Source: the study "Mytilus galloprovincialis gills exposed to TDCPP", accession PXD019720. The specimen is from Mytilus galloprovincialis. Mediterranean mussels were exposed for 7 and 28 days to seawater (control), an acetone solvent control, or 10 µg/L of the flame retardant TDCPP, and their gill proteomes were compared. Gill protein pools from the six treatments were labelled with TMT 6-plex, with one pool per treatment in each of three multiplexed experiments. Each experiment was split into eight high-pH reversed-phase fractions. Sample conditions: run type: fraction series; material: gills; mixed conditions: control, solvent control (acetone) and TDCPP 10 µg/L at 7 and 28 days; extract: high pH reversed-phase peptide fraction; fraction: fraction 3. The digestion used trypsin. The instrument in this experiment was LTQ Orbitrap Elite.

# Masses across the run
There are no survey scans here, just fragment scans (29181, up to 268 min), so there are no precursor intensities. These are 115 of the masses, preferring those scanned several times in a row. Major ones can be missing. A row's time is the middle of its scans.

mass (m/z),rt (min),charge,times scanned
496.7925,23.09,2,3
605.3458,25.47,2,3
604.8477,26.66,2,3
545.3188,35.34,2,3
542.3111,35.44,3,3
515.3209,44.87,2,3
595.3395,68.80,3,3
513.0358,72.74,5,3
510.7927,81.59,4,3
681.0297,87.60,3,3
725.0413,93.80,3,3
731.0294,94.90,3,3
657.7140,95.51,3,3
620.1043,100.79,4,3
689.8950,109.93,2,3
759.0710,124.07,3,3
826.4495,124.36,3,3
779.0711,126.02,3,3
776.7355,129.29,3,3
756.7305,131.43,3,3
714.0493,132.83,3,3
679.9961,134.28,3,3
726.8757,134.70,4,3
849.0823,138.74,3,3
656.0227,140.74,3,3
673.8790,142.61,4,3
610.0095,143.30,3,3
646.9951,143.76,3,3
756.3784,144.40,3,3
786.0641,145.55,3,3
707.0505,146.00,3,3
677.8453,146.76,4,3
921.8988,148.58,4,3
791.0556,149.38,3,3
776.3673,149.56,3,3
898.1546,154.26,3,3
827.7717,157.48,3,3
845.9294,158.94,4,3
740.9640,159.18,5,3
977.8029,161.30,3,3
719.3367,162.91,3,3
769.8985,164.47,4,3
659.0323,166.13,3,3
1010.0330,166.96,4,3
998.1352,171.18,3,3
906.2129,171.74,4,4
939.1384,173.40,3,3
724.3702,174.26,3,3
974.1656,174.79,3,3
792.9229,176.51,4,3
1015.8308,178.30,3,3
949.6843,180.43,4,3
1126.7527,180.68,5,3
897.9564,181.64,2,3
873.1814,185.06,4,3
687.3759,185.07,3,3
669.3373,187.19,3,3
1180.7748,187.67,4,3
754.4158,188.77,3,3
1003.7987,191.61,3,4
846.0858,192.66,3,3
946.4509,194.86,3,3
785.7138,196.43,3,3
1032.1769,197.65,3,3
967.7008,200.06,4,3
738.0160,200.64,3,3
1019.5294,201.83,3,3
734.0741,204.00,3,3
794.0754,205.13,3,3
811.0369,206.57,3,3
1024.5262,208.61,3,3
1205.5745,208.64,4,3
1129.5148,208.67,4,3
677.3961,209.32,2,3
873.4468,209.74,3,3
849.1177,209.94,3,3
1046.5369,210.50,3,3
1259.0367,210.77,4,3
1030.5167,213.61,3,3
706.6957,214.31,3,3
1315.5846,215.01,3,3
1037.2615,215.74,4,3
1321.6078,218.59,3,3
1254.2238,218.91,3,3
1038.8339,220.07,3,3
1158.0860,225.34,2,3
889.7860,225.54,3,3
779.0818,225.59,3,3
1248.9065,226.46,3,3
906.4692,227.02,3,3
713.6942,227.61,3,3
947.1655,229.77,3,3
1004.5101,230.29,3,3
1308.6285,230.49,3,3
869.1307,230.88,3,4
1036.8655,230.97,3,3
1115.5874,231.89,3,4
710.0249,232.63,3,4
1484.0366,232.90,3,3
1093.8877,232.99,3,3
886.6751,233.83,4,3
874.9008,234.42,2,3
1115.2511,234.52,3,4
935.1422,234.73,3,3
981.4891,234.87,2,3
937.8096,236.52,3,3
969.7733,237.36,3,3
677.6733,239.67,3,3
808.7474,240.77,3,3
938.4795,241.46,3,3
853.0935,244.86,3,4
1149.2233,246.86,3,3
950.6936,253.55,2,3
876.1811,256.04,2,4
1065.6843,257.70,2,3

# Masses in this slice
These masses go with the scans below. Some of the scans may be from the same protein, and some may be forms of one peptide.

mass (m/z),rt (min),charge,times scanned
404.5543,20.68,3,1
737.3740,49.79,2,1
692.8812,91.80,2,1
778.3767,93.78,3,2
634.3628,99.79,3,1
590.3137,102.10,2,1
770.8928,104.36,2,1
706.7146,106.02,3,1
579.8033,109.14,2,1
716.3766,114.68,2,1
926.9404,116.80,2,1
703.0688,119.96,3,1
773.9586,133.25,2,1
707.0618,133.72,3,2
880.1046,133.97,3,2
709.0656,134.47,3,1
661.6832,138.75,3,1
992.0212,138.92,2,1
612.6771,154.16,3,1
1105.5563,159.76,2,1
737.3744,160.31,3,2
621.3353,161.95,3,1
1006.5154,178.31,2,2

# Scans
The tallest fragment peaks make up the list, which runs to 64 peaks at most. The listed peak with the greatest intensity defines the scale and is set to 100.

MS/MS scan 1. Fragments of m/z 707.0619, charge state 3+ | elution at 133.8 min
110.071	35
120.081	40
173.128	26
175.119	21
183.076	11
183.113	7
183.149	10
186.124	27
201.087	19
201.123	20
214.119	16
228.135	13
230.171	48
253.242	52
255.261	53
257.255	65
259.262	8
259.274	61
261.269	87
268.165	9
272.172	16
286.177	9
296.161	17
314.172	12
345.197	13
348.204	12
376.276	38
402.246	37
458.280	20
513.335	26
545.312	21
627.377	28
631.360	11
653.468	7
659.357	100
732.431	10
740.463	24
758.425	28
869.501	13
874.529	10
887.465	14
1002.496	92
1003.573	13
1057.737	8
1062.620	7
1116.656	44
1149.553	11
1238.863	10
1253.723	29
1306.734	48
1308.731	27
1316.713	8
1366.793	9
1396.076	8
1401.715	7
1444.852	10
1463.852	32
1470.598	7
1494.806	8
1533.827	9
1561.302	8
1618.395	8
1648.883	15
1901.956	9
Fragment ions: y1 (175.119); y3 (402.246); y5 (874.529); y6 (1003.573); y7 (1116.656); y8 (1253.723); y9 (1366.793); y10 (1463.852); y10^2+ (732.431); b2 (201.087); b3 (314.172); b2-H2O (183.076); b3-H2O (296.161); a3 (286.177); PLH internal (348.204); Imm-H (110.071); whole tag (230.171)
Top hit: [+42.0106]-ASINVEPLHLEK[+229.1629]DINR - 99%
Protein: Protein lin-7 homolog (MGAL_10B090733, A0A8B6GKF6)

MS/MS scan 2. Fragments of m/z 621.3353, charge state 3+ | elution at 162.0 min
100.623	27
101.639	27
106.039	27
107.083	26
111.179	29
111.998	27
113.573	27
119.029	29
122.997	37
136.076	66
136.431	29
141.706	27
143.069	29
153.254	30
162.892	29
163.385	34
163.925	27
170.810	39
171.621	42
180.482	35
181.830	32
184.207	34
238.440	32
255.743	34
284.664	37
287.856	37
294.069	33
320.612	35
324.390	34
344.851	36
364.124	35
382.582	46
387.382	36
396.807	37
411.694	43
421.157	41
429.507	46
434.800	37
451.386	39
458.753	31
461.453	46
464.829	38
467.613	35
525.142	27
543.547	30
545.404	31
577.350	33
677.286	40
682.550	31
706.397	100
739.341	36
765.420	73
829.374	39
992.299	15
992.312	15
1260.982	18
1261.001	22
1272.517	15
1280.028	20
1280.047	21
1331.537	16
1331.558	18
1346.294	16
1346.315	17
Fragment ions: y7 (765.420); b3 (577.350); b4 (706.397); Imm-Y (136.076)
Top hit: [+229.1629]-TVFEYVEPLPEGPR - 60%; or another sequence or form - 40%
Protein: START domain-containing protein (MGAL_10B061317, A0A8B6H477), if the peptide is right

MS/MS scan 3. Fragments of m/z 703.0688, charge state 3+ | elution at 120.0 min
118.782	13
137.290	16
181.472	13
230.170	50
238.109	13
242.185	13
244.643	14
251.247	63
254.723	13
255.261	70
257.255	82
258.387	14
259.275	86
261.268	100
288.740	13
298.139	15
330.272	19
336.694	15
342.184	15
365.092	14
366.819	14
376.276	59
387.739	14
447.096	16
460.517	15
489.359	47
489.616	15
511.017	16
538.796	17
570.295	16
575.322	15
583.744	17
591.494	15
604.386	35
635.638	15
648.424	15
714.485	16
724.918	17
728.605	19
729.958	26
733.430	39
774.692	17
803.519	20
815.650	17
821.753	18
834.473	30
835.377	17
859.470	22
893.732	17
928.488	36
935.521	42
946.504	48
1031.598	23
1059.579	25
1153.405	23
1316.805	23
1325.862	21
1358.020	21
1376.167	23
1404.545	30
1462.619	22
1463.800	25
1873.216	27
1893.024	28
Fragment ions: y1 (376.276); y2 (489.359); y3 (604.386); y4 (733.430); y5 (834.473); y6 (935.521); b6 (859.470); b7 (946.504); b8 (1059.579); b7-H2O (928.488); a8 (1031.598); whole tag (230.170)
Top hit: LDK[+229.1629]TGDSLITTEDLK[+229.1629] - 99%
Protein: EF-hand domain-containing protein (AM593_08310, A0A3R5Q145)

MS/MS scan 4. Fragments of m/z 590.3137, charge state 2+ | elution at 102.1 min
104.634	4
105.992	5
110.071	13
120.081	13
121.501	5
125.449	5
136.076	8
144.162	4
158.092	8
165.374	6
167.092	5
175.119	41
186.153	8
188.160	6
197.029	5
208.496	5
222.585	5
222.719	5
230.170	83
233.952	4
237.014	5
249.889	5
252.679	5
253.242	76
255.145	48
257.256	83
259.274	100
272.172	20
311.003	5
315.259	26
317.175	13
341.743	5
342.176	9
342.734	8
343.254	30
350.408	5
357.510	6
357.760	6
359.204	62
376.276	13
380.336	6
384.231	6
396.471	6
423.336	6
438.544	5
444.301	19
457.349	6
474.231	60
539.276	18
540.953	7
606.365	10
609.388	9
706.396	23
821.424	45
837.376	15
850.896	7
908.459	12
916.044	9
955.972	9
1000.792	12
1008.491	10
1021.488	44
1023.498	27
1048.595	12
Fragment ions: y1 (175.119); y2 (272.172); y3 (359.204); y4 (474.231); y7 (837.376); b1 (343.254); b2 (444.301); b4 (706.396); b5 (821.424); b6 (908.459); y1-NH3 (158.092); y2-NH3 (255.145); y3-NH3 (342.176); a1 (315.259); Imm-F (120.081); whole tag (230.170)
Top hit: [+229.1629]-ITFN[+0.9840]DSPR - 99%
Protein: Plasminogen activator inhibitor 1 RNA-binding protein (MGAL_10B051678, A0A8B6ETX6)

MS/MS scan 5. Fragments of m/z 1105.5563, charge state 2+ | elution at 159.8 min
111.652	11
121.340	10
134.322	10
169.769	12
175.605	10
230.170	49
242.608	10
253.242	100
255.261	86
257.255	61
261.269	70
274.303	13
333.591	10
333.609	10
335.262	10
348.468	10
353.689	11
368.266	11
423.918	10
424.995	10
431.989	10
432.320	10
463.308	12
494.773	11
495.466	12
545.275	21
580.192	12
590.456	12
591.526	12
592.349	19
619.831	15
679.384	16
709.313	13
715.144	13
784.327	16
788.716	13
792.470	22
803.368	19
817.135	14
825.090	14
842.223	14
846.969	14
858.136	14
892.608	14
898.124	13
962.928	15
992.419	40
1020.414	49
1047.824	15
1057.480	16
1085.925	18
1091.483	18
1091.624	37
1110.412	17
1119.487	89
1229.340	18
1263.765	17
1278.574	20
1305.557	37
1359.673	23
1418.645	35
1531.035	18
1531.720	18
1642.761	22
Fragment ions: y2 (463.308); y3 (592.349); y4 (679.384); y5 (792.470); y7 (1091.624); b3 (545.275); b5 (803.368); b7 (1020.414); b8 (1119.487); b9 (1305.557); b10 (1418.645); b11 (1531.720); a7 (992.419); a8 (1091.483); whole tag (230.170)
Top hit: [+229.1629]-AEDEEGC[+57.0215]VWLLSESK[+229.1629] - 99%
Protein: Uncharacterized protein (AM593_04984, A0A3R5Q1G5)

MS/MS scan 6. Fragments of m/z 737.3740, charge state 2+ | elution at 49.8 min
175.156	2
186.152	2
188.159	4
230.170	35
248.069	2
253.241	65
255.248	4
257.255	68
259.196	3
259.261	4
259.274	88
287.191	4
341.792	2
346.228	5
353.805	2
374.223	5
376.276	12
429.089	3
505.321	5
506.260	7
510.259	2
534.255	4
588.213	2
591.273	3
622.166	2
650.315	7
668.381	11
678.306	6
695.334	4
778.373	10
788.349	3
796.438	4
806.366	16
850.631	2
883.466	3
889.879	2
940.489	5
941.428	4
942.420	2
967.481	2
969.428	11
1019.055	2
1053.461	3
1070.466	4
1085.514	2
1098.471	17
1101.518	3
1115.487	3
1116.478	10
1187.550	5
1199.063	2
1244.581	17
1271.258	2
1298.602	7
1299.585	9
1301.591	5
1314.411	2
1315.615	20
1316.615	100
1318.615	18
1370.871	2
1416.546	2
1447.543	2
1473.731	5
Fragment ions: y1 (376.276); y2 (505.321); y3 (668.381); y4 (796.438); y5 (883.466); y6 (940.489); y8 (1187.550); b1 (287.191); b2 (374.223); b3 (534.255); b4 (591.273); b5 (678.306); b6 (806.366); b7 (969.428); b8 (1098.471); b6-H2O (788.349); a1 (259.196); a2 (346.228); a3 (506.260); a5 (650.315); a6 (778.373); a7 (941.428); precursor (1473.731); whole tag (230.170)
Top hit: [+229.1629]-GSC[+57.0215]GSQYEK[+229.1629] - 99%
Protein: DUF1330 domain-containing protein (MGAL_10B028716, A0A8B6EC95)

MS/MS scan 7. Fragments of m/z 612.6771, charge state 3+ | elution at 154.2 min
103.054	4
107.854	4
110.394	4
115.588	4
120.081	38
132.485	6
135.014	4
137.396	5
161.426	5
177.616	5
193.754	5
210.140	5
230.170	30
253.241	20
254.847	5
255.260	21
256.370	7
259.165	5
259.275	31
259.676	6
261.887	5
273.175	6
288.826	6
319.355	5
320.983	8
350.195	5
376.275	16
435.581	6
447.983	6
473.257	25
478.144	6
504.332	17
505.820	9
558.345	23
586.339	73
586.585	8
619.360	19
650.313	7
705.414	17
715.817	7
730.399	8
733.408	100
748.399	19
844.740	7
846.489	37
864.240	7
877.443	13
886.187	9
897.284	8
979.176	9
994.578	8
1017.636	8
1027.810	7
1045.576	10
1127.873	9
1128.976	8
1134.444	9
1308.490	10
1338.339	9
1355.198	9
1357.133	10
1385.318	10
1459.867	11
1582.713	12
Fragment ions: y1 (376.275); y2 (504.332); y3 (619.360); y4 (748.399); y5 (877.443); b2 (473.257); b3 (586.339); b4 (733.408); b5 (846.489); y4-H2O (730.399); a3 (558.345); a4 (705.414); Imm-F (120.081); whole tag (230.170)
Top hit: [+229.1629]-ENLFILEEDQK[+229.1629] - 99%
Protein: Formimidoyltransferase-cyclodeaminase (MGAL_10B006279, A0A8B6BG81)

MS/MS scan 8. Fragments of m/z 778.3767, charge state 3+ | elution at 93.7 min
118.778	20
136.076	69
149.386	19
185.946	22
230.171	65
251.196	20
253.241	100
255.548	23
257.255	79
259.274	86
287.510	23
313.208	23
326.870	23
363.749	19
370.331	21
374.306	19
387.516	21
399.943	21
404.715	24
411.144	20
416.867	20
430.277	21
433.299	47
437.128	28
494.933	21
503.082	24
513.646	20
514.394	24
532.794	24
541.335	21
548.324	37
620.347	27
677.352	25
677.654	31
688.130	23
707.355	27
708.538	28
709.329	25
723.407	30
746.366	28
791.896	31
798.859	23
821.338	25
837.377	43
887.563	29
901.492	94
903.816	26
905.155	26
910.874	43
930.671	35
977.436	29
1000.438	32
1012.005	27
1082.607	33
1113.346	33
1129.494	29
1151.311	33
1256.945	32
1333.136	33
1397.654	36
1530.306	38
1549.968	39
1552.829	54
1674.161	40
Fragment ions: y2 (433.299); y3 (548.324); y7 (901.492); b4 (677.352); b5 (837.377); b6 (1000.438); b7 (1129.494); Imm-Y (136.076); whole tag (230.171)
Top hit: [+229.1629]-SQMTC[+57.0215]YETTTPANADGK[+229.1629] - 90%
Protein: Uncharacterized protein (MGAL_10B025309, A0A8B6GM70)

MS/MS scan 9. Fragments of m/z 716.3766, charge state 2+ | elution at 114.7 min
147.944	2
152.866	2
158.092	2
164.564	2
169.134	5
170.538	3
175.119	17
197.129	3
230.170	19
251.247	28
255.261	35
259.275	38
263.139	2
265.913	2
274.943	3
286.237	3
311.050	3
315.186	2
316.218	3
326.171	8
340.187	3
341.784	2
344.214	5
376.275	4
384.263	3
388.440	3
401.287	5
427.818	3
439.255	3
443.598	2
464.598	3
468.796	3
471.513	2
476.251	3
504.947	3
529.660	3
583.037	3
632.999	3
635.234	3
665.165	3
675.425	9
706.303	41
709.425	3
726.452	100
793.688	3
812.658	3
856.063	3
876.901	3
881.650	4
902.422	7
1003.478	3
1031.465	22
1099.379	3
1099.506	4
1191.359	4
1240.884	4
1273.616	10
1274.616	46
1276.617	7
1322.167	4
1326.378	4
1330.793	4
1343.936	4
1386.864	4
Fragment ions: y1 (175.119); y3 (401.287); y6 (726.452); b1 (344.214); b4 (706.303); b6 (902.422); b7 (1031.465); y1-NH3 (158.092); y3-NH3 (384.263); y6-NH3 (709.425); a1 (316.218); a2 (476.251); a7 (1003.478); PVE internal (326.171); PVEL internal (439.255); whole tag (230.170)
Top hit: [+229.1629]-NC[+57.0215]SDPVELLR - 95%
Protein: EF-hand domain-containing protein (AM593_08310, A0A3R5Q145)

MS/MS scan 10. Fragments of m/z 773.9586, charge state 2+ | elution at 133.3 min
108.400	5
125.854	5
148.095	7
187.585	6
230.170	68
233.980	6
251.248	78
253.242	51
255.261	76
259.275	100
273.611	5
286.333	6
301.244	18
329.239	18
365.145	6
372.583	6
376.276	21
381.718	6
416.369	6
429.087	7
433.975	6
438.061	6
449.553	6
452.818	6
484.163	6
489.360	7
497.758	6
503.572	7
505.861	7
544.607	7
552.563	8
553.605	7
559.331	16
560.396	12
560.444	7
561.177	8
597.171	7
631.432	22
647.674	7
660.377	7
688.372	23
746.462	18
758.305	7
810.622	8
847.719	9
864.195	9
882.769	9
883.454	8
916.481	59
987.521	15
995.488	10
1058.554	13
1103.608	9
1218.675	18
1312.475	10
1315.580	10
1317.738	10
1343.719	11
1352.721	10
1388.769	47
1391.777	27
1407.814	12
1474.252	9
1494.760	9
Fragment ions: y1 (376.276); y2 (489.360); y3 (560.396); y4 (631.432); y5 (746.462); y9 (1218.675); b1 (329.239); b3 (559.331); b4 (688.372); b6 (916.481); b7 (987.521); b8 (1058.554); a1 (301.244); a4 (660.377); whole tag (230.170)
Top hit: [+229.1629]-VTEEIDAAIK[+229.1629] - 99%
Protein: Formimidoyltransferase-cyclodeaminase (MGAL_10B006279, A0A8B6BG81)

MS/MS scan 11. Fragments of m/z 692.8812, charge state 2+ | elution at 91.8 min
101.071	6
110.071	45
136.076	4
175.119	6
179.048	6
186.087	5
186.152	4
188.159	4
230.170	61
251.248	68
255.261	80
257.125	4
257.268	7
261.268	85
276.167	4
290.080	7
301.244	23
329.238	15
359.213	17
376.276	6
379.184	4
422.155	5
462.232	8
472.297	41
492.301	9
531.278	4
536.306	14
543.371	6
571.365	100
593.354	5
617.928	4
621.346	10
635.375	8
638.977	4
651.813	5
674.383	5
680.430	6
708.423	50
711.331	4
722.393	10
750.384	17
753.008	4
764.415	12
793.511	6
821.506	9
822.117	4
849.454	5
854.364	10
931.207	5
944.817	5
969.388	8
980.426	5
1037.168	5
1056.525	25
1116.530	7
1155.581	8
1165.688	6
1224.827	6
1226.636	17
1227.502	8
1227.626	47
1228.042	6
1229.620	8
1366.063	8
Fragment ions: y1 (376.276); y2 (536.306); y3 (635.375); y4 (764.415); y6 (1056.525); b1 (329.238); b2 (492.301); b3 (621.346); b4 (750.384); b5 (849.454); a1 (301.244); a3 (593.354); a4 (722.393); Imm-Y (136.076); whole tag (230.170)
Top hit: [+229.1629]-VYEEVC[+57.0215]K[+229.1629] - 99%
Protein: Formimidoyltransferase-cyclodeaminase (MGAL_10B006279, A0A8B6BG81)

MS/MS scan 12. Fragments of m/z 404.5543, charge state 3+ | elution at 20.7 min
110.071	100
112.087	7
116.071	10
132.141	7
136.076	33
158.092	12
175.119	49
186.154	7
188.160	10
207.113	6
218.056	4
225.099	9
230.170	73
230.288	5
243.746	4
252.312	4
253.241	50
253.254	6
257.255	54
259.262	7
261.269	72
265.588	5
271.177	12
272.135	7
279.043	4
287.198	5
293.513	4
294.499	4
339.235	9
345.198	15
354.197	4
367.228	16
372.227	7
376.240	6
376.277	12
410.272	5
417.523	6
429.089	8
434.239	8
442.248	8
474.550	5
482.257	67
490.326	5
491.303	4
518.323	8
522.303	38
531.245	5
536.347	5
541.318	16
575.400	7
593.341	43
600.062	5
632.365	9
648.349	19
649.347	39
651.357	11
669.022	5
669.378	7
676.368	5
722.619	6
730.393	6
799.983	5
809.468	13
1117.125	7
Fragment ions: y1 (175.119); y4 (522.303); y5 (593.341); y6 (730.393); b1 (367.228); b2 (482.257); y1-NH3 (158.092); y2-NH3 (271.177); y3-NH3 (434.239); a1 (339.235); Imm-H (110.071); Imm-R-NH3 (112.087); Imm-Y (136.076); whole tag (230.170)
Top hit: [+229.1629]-HDHAAYLR - 85%; or another sequence or form - 15%
Protein: NADH dehydrogenase [ubiquinone] 1 alpha subcomplex subunit 1 (MGAL_10B052905, A0A8B6F900)

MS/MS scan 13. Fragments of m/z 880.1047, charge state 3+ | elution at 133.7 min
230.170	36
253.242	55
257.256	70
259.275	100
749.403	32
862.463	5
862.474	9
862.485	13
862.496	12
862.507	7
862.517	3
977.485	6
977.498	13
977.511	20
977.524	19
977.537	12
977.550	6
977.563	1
Fragment ions: y5 (862.496); y6 (977.524); b5 (749.403); b6 (862.485); b7 (977.511); whole tag (230.170)
Top hit: [+229.1629]-DLSGFIDGTENPADDDSRQK[+229.1629] - 90%
Protein: Dyp-type peroxidase C-terminal domain-containing protein (MGAL_10B038734, A0A8B6GYJ9)

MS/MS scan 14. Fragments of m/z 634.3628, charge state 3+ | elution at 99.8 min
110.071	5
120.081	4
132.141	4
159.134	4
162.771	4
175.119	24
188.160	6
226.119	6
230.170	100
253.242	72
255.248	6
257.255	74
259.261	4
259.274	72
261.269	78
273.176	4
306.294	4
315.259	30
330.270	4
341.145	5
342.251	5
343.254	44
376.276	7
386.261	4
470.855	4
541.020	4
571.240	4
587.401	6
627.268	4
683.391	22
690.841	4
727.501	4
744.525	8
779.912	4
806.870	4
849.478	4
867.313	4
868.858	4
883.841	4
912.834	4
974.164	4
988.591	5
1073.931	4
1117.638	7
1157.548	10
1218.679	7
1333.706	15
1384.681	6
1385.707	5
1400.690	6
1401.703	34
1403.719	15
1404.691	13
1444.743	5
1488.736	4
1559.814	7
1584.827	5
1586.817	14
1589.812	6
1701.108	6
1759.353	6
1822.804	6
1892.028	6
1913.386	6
Fragment ions: y1 (175.119); y4 (744.525); y6 (988.591); y7 (1117.638); y8 (1218.679); y9 (1333.706); y11^2+ (779.912); b1 (343.254); b4 (683.391); b8 (1157.548); y4-NH3 (727.501); y10-NH3 (1444.743); a1 (315.259); PQD internal (341.145); whole tag (230.170)
Top hit: [+229.1629]-LPQDTEEDK[+229.1629]VLR - 99%
Protein: Formimidoyltransferase-cyclodeaminase (MGAL_10B006279, A0A8B6BG81)

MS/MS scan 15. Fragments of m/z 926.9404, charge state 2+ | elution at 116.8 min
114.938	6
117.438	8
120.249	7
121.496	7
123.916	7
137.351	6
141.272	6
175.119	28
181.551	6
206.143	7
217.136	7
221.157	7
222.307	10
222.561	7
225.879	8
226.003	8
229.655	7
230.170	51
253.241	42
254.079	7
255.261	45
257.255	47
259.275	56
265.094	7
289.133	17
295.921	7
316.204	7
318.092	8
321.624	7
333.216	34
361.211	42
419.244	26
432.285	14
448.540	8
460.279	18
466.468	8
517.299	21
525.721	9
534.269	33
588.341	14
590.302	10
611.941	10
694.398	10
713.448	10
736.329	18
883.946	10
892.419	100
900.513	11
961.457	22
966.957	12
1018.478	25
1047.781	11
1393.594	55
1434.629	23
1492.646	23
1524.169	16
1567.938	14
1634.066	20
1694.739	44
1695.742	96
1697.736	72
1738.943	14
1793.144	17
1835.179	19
Fragment ions: y1 (175.119); y3 (419.244); y4 (534.269); y6 (736.329); y8 (892.419); y15 (1393.594); y16 (1492.646); b1 (361.211); b2 (460.279); b3 (517.299); b4 (588.341); b9 (961.457); b10 (1018.478); b14 (1434.629); y2-NH3 (289.133); a1 (333.216); a2 (432.285); SDD internal (318.092); whole tag (230.170)
Top hit: [+229.1629]-MVGAGSGGDGVSDDIMR - 99%
Protein: Dyp-type peroxidase C-terminal domain-containing protein (MGAL_10B038734, A0A8B6GYJ9)

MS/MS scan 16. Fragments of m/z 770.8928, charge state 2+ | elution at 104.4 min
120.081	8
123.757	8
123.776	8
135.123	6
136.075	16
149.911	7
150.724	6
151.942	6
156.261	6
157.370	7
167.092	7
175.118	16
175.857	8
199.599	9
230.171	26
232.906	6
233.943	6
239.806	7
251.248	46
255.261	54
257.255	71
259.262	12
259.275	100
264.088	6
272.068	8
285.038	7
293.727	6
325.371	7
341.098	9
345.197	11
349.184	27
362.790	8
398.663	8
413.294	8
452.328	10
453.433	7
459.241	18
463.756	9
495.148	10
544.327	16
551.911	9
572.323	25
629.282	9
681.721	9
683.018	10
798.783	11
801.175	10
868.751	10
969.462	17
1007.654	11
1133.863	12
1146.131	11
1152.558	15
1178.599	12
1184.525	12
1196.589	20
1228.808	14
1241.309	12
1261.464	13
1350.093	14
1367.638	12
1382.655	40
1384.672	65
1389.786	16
Fragment ions: y1 (175.118); y3 (349.184); y9 (969.462); y11 (1196.589); b1 (345.197); b2 (459.241); b3 (572.323); a3 (544.327); Imm-F (120.081); whole tag (230.171)
Top hit: [+229.1629]-DNIVTTGFDSSR - 90%
Protein: Coronin (MGAL_10B069453, A0A8B6CM73)

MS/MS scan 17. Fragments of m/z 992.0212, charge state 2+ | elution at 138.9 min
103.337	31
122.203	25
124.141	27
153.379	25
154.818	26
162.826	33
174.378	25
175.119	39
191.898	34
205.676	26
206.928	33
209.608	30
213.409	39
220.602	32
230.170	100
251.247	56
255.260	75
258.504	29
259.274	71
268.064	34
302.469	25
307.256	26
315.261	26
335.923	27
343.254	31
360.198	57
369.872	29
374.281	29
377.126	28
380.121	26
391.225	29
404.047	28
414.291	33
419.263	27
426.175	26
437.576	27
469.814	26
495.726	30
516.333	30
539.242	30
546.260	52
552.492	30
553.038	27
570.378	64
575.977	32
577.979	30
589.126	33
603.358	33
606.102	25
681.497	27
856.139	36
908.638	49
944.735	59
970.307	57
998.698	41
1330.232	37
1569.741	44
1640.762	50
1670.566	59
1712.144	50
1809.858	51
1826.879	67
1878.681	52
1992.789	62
Fragment ions: y1 (175.119); y3 (360.198); y5 (546.260); y15 (1569.741); y16 (1640.762); b1 (343.254); b2 (414.291); b4 (570.378); a1 (315.261); whole tag (230.170)
Top hit: [+229.1629]-LAVGLIGENEPDADGQR - 90%
Protein: 3-hydroxyacyl-CoA dehydrogenase type-2 (U3GM45)

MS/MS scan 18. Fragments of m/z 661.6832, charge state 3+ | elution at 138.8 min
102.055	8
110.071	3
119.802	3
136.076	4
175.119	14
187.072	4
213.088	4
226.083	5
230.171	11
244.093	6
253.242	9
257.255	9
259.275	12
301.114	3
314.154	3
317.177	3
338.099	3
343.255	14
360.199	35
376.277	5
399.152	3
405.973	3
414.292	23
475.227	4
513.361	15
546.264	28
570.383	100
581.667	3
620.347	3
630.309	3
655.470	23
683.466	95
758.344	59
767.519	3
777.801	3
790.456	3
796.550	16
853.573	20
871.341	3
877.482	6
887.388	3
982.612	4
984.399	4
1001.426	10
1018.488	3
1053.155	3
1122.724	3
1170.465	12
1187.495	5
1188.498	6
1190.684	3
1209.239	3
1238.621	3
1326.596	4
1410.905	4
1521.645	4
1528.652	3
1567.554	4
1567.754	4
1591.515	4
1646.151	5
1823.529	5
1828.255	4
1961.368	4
Same neutral mass as scan 17, in a different charge state and at about the same time. Recurring here: that scan's b1, b2, b4, y1, y3 and y5.
Fragment ions: y1 (175.119); y3 (360.199); y4 (475.227); y5 (546.264); y7 (758.344); y8 (887.388); y9 (1001.426); y11 (1187.495); b1 (343.255); b2 (414.292); b3 (513.361); b4 (570.383); b5 (683.466); b6 (796.550); b7 (853.573); b8 (982.612); y9-NH3 (984.399); y11-NH3 (1170.465); a5 (655.470); GE internal (187.072); PD internal (213.088); EN-H2O internal (226.083); EN internal (244.093); GEN internal (301.114); PDAD internal (399.152); Imm-E (102.055); whole tag (230.171); y11 iso1 (1188.498)
Top hit: [+229.1629]-LAVGLIGENEPDADGQR - 99%
Protein: 3-hydroxyacyl-CoA dehydrogenase type-2 (U3GM45)

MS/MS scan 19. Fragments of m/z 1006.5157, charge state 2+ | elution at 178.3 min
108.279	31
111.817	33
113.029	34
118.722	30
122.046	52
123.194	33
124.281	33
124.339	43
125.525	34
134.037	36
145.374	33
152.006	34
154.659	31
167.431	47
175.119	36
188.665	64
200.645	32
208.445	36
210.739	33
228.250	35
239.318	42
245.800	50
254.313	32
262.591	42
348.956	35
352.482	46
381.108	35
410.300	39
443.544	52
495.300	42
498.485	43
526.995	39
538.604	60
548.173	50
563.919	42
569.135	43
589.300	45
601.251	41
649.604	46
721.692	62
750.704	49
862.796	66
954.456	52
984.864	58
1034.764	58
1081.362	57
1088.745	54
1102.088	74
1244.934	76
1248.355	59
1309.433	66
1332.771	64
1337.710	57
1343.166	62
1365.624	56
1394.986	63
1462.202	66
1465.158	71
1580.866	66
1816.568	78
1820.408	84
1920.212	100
Fragment ions: no ion series assigned
Top hit: no reliable match

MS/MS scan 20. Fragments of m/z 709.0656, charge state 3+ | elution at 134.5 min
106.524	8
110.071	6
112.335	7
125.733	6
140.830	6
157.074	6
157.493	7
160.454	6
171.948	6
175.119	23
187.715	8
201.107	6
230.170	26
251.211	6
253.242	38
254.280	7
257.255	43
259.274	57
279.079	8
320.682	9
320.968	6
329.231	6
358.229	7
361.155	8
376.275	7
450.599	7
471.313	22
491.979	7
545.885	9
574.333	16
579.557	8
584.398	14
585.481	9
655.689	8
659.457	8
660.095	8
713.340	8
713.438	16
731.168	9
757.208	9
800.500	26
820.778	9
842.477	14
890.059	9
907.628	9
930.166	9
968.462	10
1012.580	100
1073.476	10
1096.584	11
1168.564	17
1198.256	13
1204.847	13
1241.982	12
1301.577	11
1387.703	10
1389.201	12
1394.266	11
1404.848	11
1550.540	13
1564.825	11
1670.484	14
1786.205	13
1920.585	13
Fragment ions: y1 (175.119); y5 (574.333); y7 (800.500); y9 (1012.580); b1 (358.229); b2 (471.313); b3 (584.398); b4 (713.438); b5 (842.477); b7-NH3 (1096.584); whole tag (230.170)
Top hit: [+229.1629]-QLLEERDPDIIQASLR - 99%
Protein: UNC-45/Cro1/She4 central domain-containing protein (MGAL_10B026981, A0A8B6ECI2)

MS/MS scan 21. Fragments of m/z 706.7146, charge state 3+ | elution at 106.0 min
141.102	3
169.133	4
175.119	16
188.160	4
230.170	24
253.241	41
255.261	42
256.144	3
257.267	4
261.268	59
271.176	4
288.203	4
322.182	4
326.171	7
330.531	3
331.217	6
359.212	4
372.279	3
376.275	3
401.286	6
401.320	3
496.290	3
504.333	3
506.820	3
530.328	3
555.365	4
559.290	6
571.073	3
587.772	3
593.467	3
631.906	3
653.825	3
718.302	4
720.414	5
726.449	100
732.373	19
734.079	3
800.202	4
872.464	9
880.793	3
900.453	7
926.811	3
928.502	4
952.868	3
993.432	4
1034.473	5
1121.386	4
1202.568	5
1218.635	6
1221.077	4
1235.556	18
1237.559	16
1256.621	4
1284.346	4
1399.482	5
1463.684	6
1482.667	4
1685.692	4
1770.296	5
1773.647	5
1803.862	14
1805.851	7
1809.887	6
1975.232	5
Against scan 9, this peptide measures about 686.38 Da heavier. The peaks in common include scan 9's y1, y3 and y6.
Fragment ions: y1 (175.119); y2 (288.203); y3 (401.286); y4 (530.328); y6 (726.449); y8 (928.502); b1 (359.212); b3 (559.290); y2-NH3 (271.176); a1 (331.217); PVE internal (326.171); whole tag (230.170)
Top hit: [+229.1629]-EAEK[+229.1629]NC[+57.0215]SDPVELLR - 99%
Protein: EF-hand domain-containing protein (AM593_08310, A0A3R5Q145)

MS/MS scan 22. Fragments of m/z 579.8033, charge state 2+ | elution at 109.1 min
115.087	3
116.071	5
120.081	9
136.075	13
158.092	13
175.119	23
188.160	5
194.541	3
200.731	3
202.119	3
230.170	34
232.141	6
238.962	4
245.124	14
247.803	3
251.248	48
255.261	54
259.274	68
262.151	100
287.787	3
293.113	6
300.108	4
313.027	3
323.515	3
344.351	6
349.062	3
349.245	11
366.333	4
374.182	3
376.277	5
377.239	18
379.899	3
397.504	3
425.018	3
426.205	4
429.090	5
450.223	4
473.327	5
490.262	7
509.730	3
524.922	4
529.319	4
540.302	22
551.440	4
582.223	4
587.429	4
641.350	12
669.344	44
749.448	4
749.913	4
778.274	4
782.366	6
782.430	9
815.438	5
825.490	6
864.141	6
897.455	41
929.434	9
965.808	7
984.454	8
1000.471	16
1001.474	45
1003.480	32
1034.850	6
Fragment ions: y1 (175.119); y2 (262.151); y4 (490.262); y6 (782.366); b1 (377.239); b2 (540.302); b3 (669.344); b4 (782.430); b5 (897.455); y1-NH3 (158.092); y2-NH3 (245.124); a1 (349.245); a3 (641.350); YE internal (293.113); Imm-F (120.081); Imm-Y (136.075); whole tag (230.170)
Top hit: [+229.1629]-FYELDSR - 99%
Protein: Formimidoyltransferase-cyclodeaminase (MGAL_10B006279, A0A8B6BG81)

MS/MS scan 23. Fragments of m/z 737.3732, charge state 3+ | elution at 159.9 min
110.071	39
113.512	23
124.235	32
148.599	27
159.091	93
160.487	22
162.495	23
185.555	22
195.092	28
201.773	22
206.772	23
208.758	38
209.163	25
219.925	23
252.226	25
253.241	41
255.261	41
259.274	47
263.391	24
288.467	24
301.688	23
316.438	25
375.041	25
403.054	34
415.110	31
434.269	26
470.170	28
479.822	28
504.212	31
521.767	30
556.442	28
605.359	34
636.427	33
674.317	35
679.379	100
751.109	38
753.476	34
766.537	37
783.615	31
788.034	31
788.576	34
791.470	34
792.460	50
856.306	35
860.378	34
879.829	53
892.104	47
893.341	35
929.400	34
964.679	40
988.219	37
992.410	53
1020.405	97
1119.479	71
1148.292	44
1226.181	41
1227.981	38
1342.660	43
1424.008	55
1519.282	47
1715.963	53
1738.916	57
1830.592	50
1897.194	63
The same neutral mass as scan 5, in a different charge state and at about the same time. Recurring here: scan 5's b7, b8, y4 and y5.
Fragment ions: y4 (679.379); y5 (792.460); b4 (674.317); b6 (860.378); b7 (1020.405); b8 (1119.479); a7 (992.410); Imm-W (159.091)
Top hit: [+229.1629]-AEDEEGC[+57.0215]VWLLSESK[+229.1629] - 90%
Protein: Uncharacterized protein (AM593_04984, A0A3R5Q1G5)

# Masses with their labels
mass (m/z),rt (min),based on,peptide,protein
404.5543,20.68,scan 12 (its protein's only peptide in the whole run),[+229.1629]-HDHAAYLR,NADH dehydrogenase [ubiquinone] 1 alpha subcomplex subunit 1 (A0A8B6F900) (rests on one peptide)
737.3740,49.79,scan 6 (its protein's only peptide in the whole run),[+229.1629]-GSC[+57.0215]GSQYEK[+229.1629],DUF1330 domain-containing protein (A0A8B6EC95) (rests on one peptide)
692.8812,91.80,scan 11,[+229.1629]-VYEEVC[+57.0215]K[+229.1629],Formimidoyltransferase-cyclodeaminase (A0A8B6BG81)
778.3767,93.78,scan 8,[+229.1629]-SQMTC[+57.0215]YETTTPANADGK[+229.1629],Uncharacterized protein (A0A8B6GM70)
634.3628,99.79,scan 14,[+229.1629]-LPQDTEEDK[+229.1629]VLR,Formimidoyltransferase-cyclodeaminase (A0A8B6BG81)
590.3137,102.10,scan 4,[+229.1629]-ITFN[+0.9840]DSPR,Plasminogen activator inhibitor 1 RNA-binding protein (A0A8B6ETX6)
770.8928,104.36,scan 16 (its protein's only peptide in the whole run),[+229.1629]-DNIVTTGFDSSR,Coronin (A0A8B6CM73) (rests on one peptide)
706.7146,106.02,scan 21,[+229.1629]-EAEK[+229.1629]NC[+57.0215]SDPVELLR,EF-hand domain-containing protein (A0A3R5Q145)
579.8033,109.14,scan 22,[+229.1629]-FYELDSR,Formimidoyltransferase-cyclodeaminase (A0A8B6BG81)
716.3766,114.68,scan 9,[+229.1629]-NC[+57.0215]SDPVELLR,EF-hand domain-containing protein (A0A3R5Q145)
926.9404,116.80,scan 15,[+229.1629]-MVGAGSGGDGVSDDIMR,Dyp-type peroxidase C-terminal domain-containing protein (A0A8B6GYJ9)
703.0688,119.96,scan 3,LDK[+229.1629]TGDSLITTEDLK[+229.1629],EF-hand domain-containing protein (A0A3R5Q145)
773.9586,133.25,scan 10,[+229.1629]-VTEEIDAAIK[+229.1629],Formimidoyltransferase-cyclodeaminase (A0A8B6BG81)
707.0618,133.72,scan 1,[+42.0106]-ASINVEPLHLEK[+229.1629]DINR,Protein lin-7 homolog (A0A8B6GKF6)
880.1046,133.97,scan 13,[+229.1629]-DLSGFIDGTENPADDDSRQK[+229.1629],Dyp-type peroxidase C-terminal domain-containing protein (A0A8B6GYJ9)
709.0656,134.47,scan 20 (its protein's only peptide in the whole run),[+229.1629]-QLLEERDPDIIQASLR,UNC-45/Cro1/She4 central domain-containing protein (A0A8B6ECI2) (rests on one peptide)
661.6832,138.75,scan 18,[+229.1629]-LAVGLIGENEPDADGQR,3-hydroxyacyl-CoA dehydrogenase type-2 (U3GM45)
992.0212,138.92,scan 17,[+229.1629]-LAVGLIGENEPDADGQR,3-hydroxyacyl-CoA dehydrogenase type-2 (U3GM45)
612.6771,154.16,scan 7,[+229.1629]-ENLFILEEDQK[+229.1629],Formimidoyltransferase-cyclodeaminase (A0A8B6BG81)
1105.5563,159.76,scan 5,[+229.1629]-AEDEEGC[+57.0215]VWLLSESK[+229.1629],Uncharacterized protein (A0A3R5Q1G5)
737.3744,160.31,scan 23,[+229.1629]-AEDEEGC[+57.0215]VWLLSESK[+229.1629],Uncharacterized protein (A0A3R5Q1G5)
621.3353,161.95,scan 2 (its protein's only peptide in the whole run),[+229.1629]-TVFEYVEPLPEGPR (uncertain),"START domain-containing protein (A0A8B6H477), if the peptide is right (rests on one peptide)"
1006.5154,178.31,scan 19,unknown,-

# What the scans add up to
- Scans 3, 9 and 21: 3 peptides of EF-hand domain-containing protein (AM593_08310, A0A3R5Q145). These scans cover residues 17-30 and 123-137 of its 181 residues.
- Scans 7, 10, 11, 14 and 22: 5 peptides of Formimidoyltransferase-cyclodeaminase (MGAL_10B006279, A0A8B6BG81). These scans cover residues 267-273, 307-317, 423-429, 464-475 and 553-562 of its 580 residues.
- Scans 13 and 15: 2 peptides of Dyp-type peroxidase C-terminal domain-containing protein (MGAL_10B038734, A0A8B6GYJ9). These scans cover residues 221-240 and 347-363 of its 385 residues.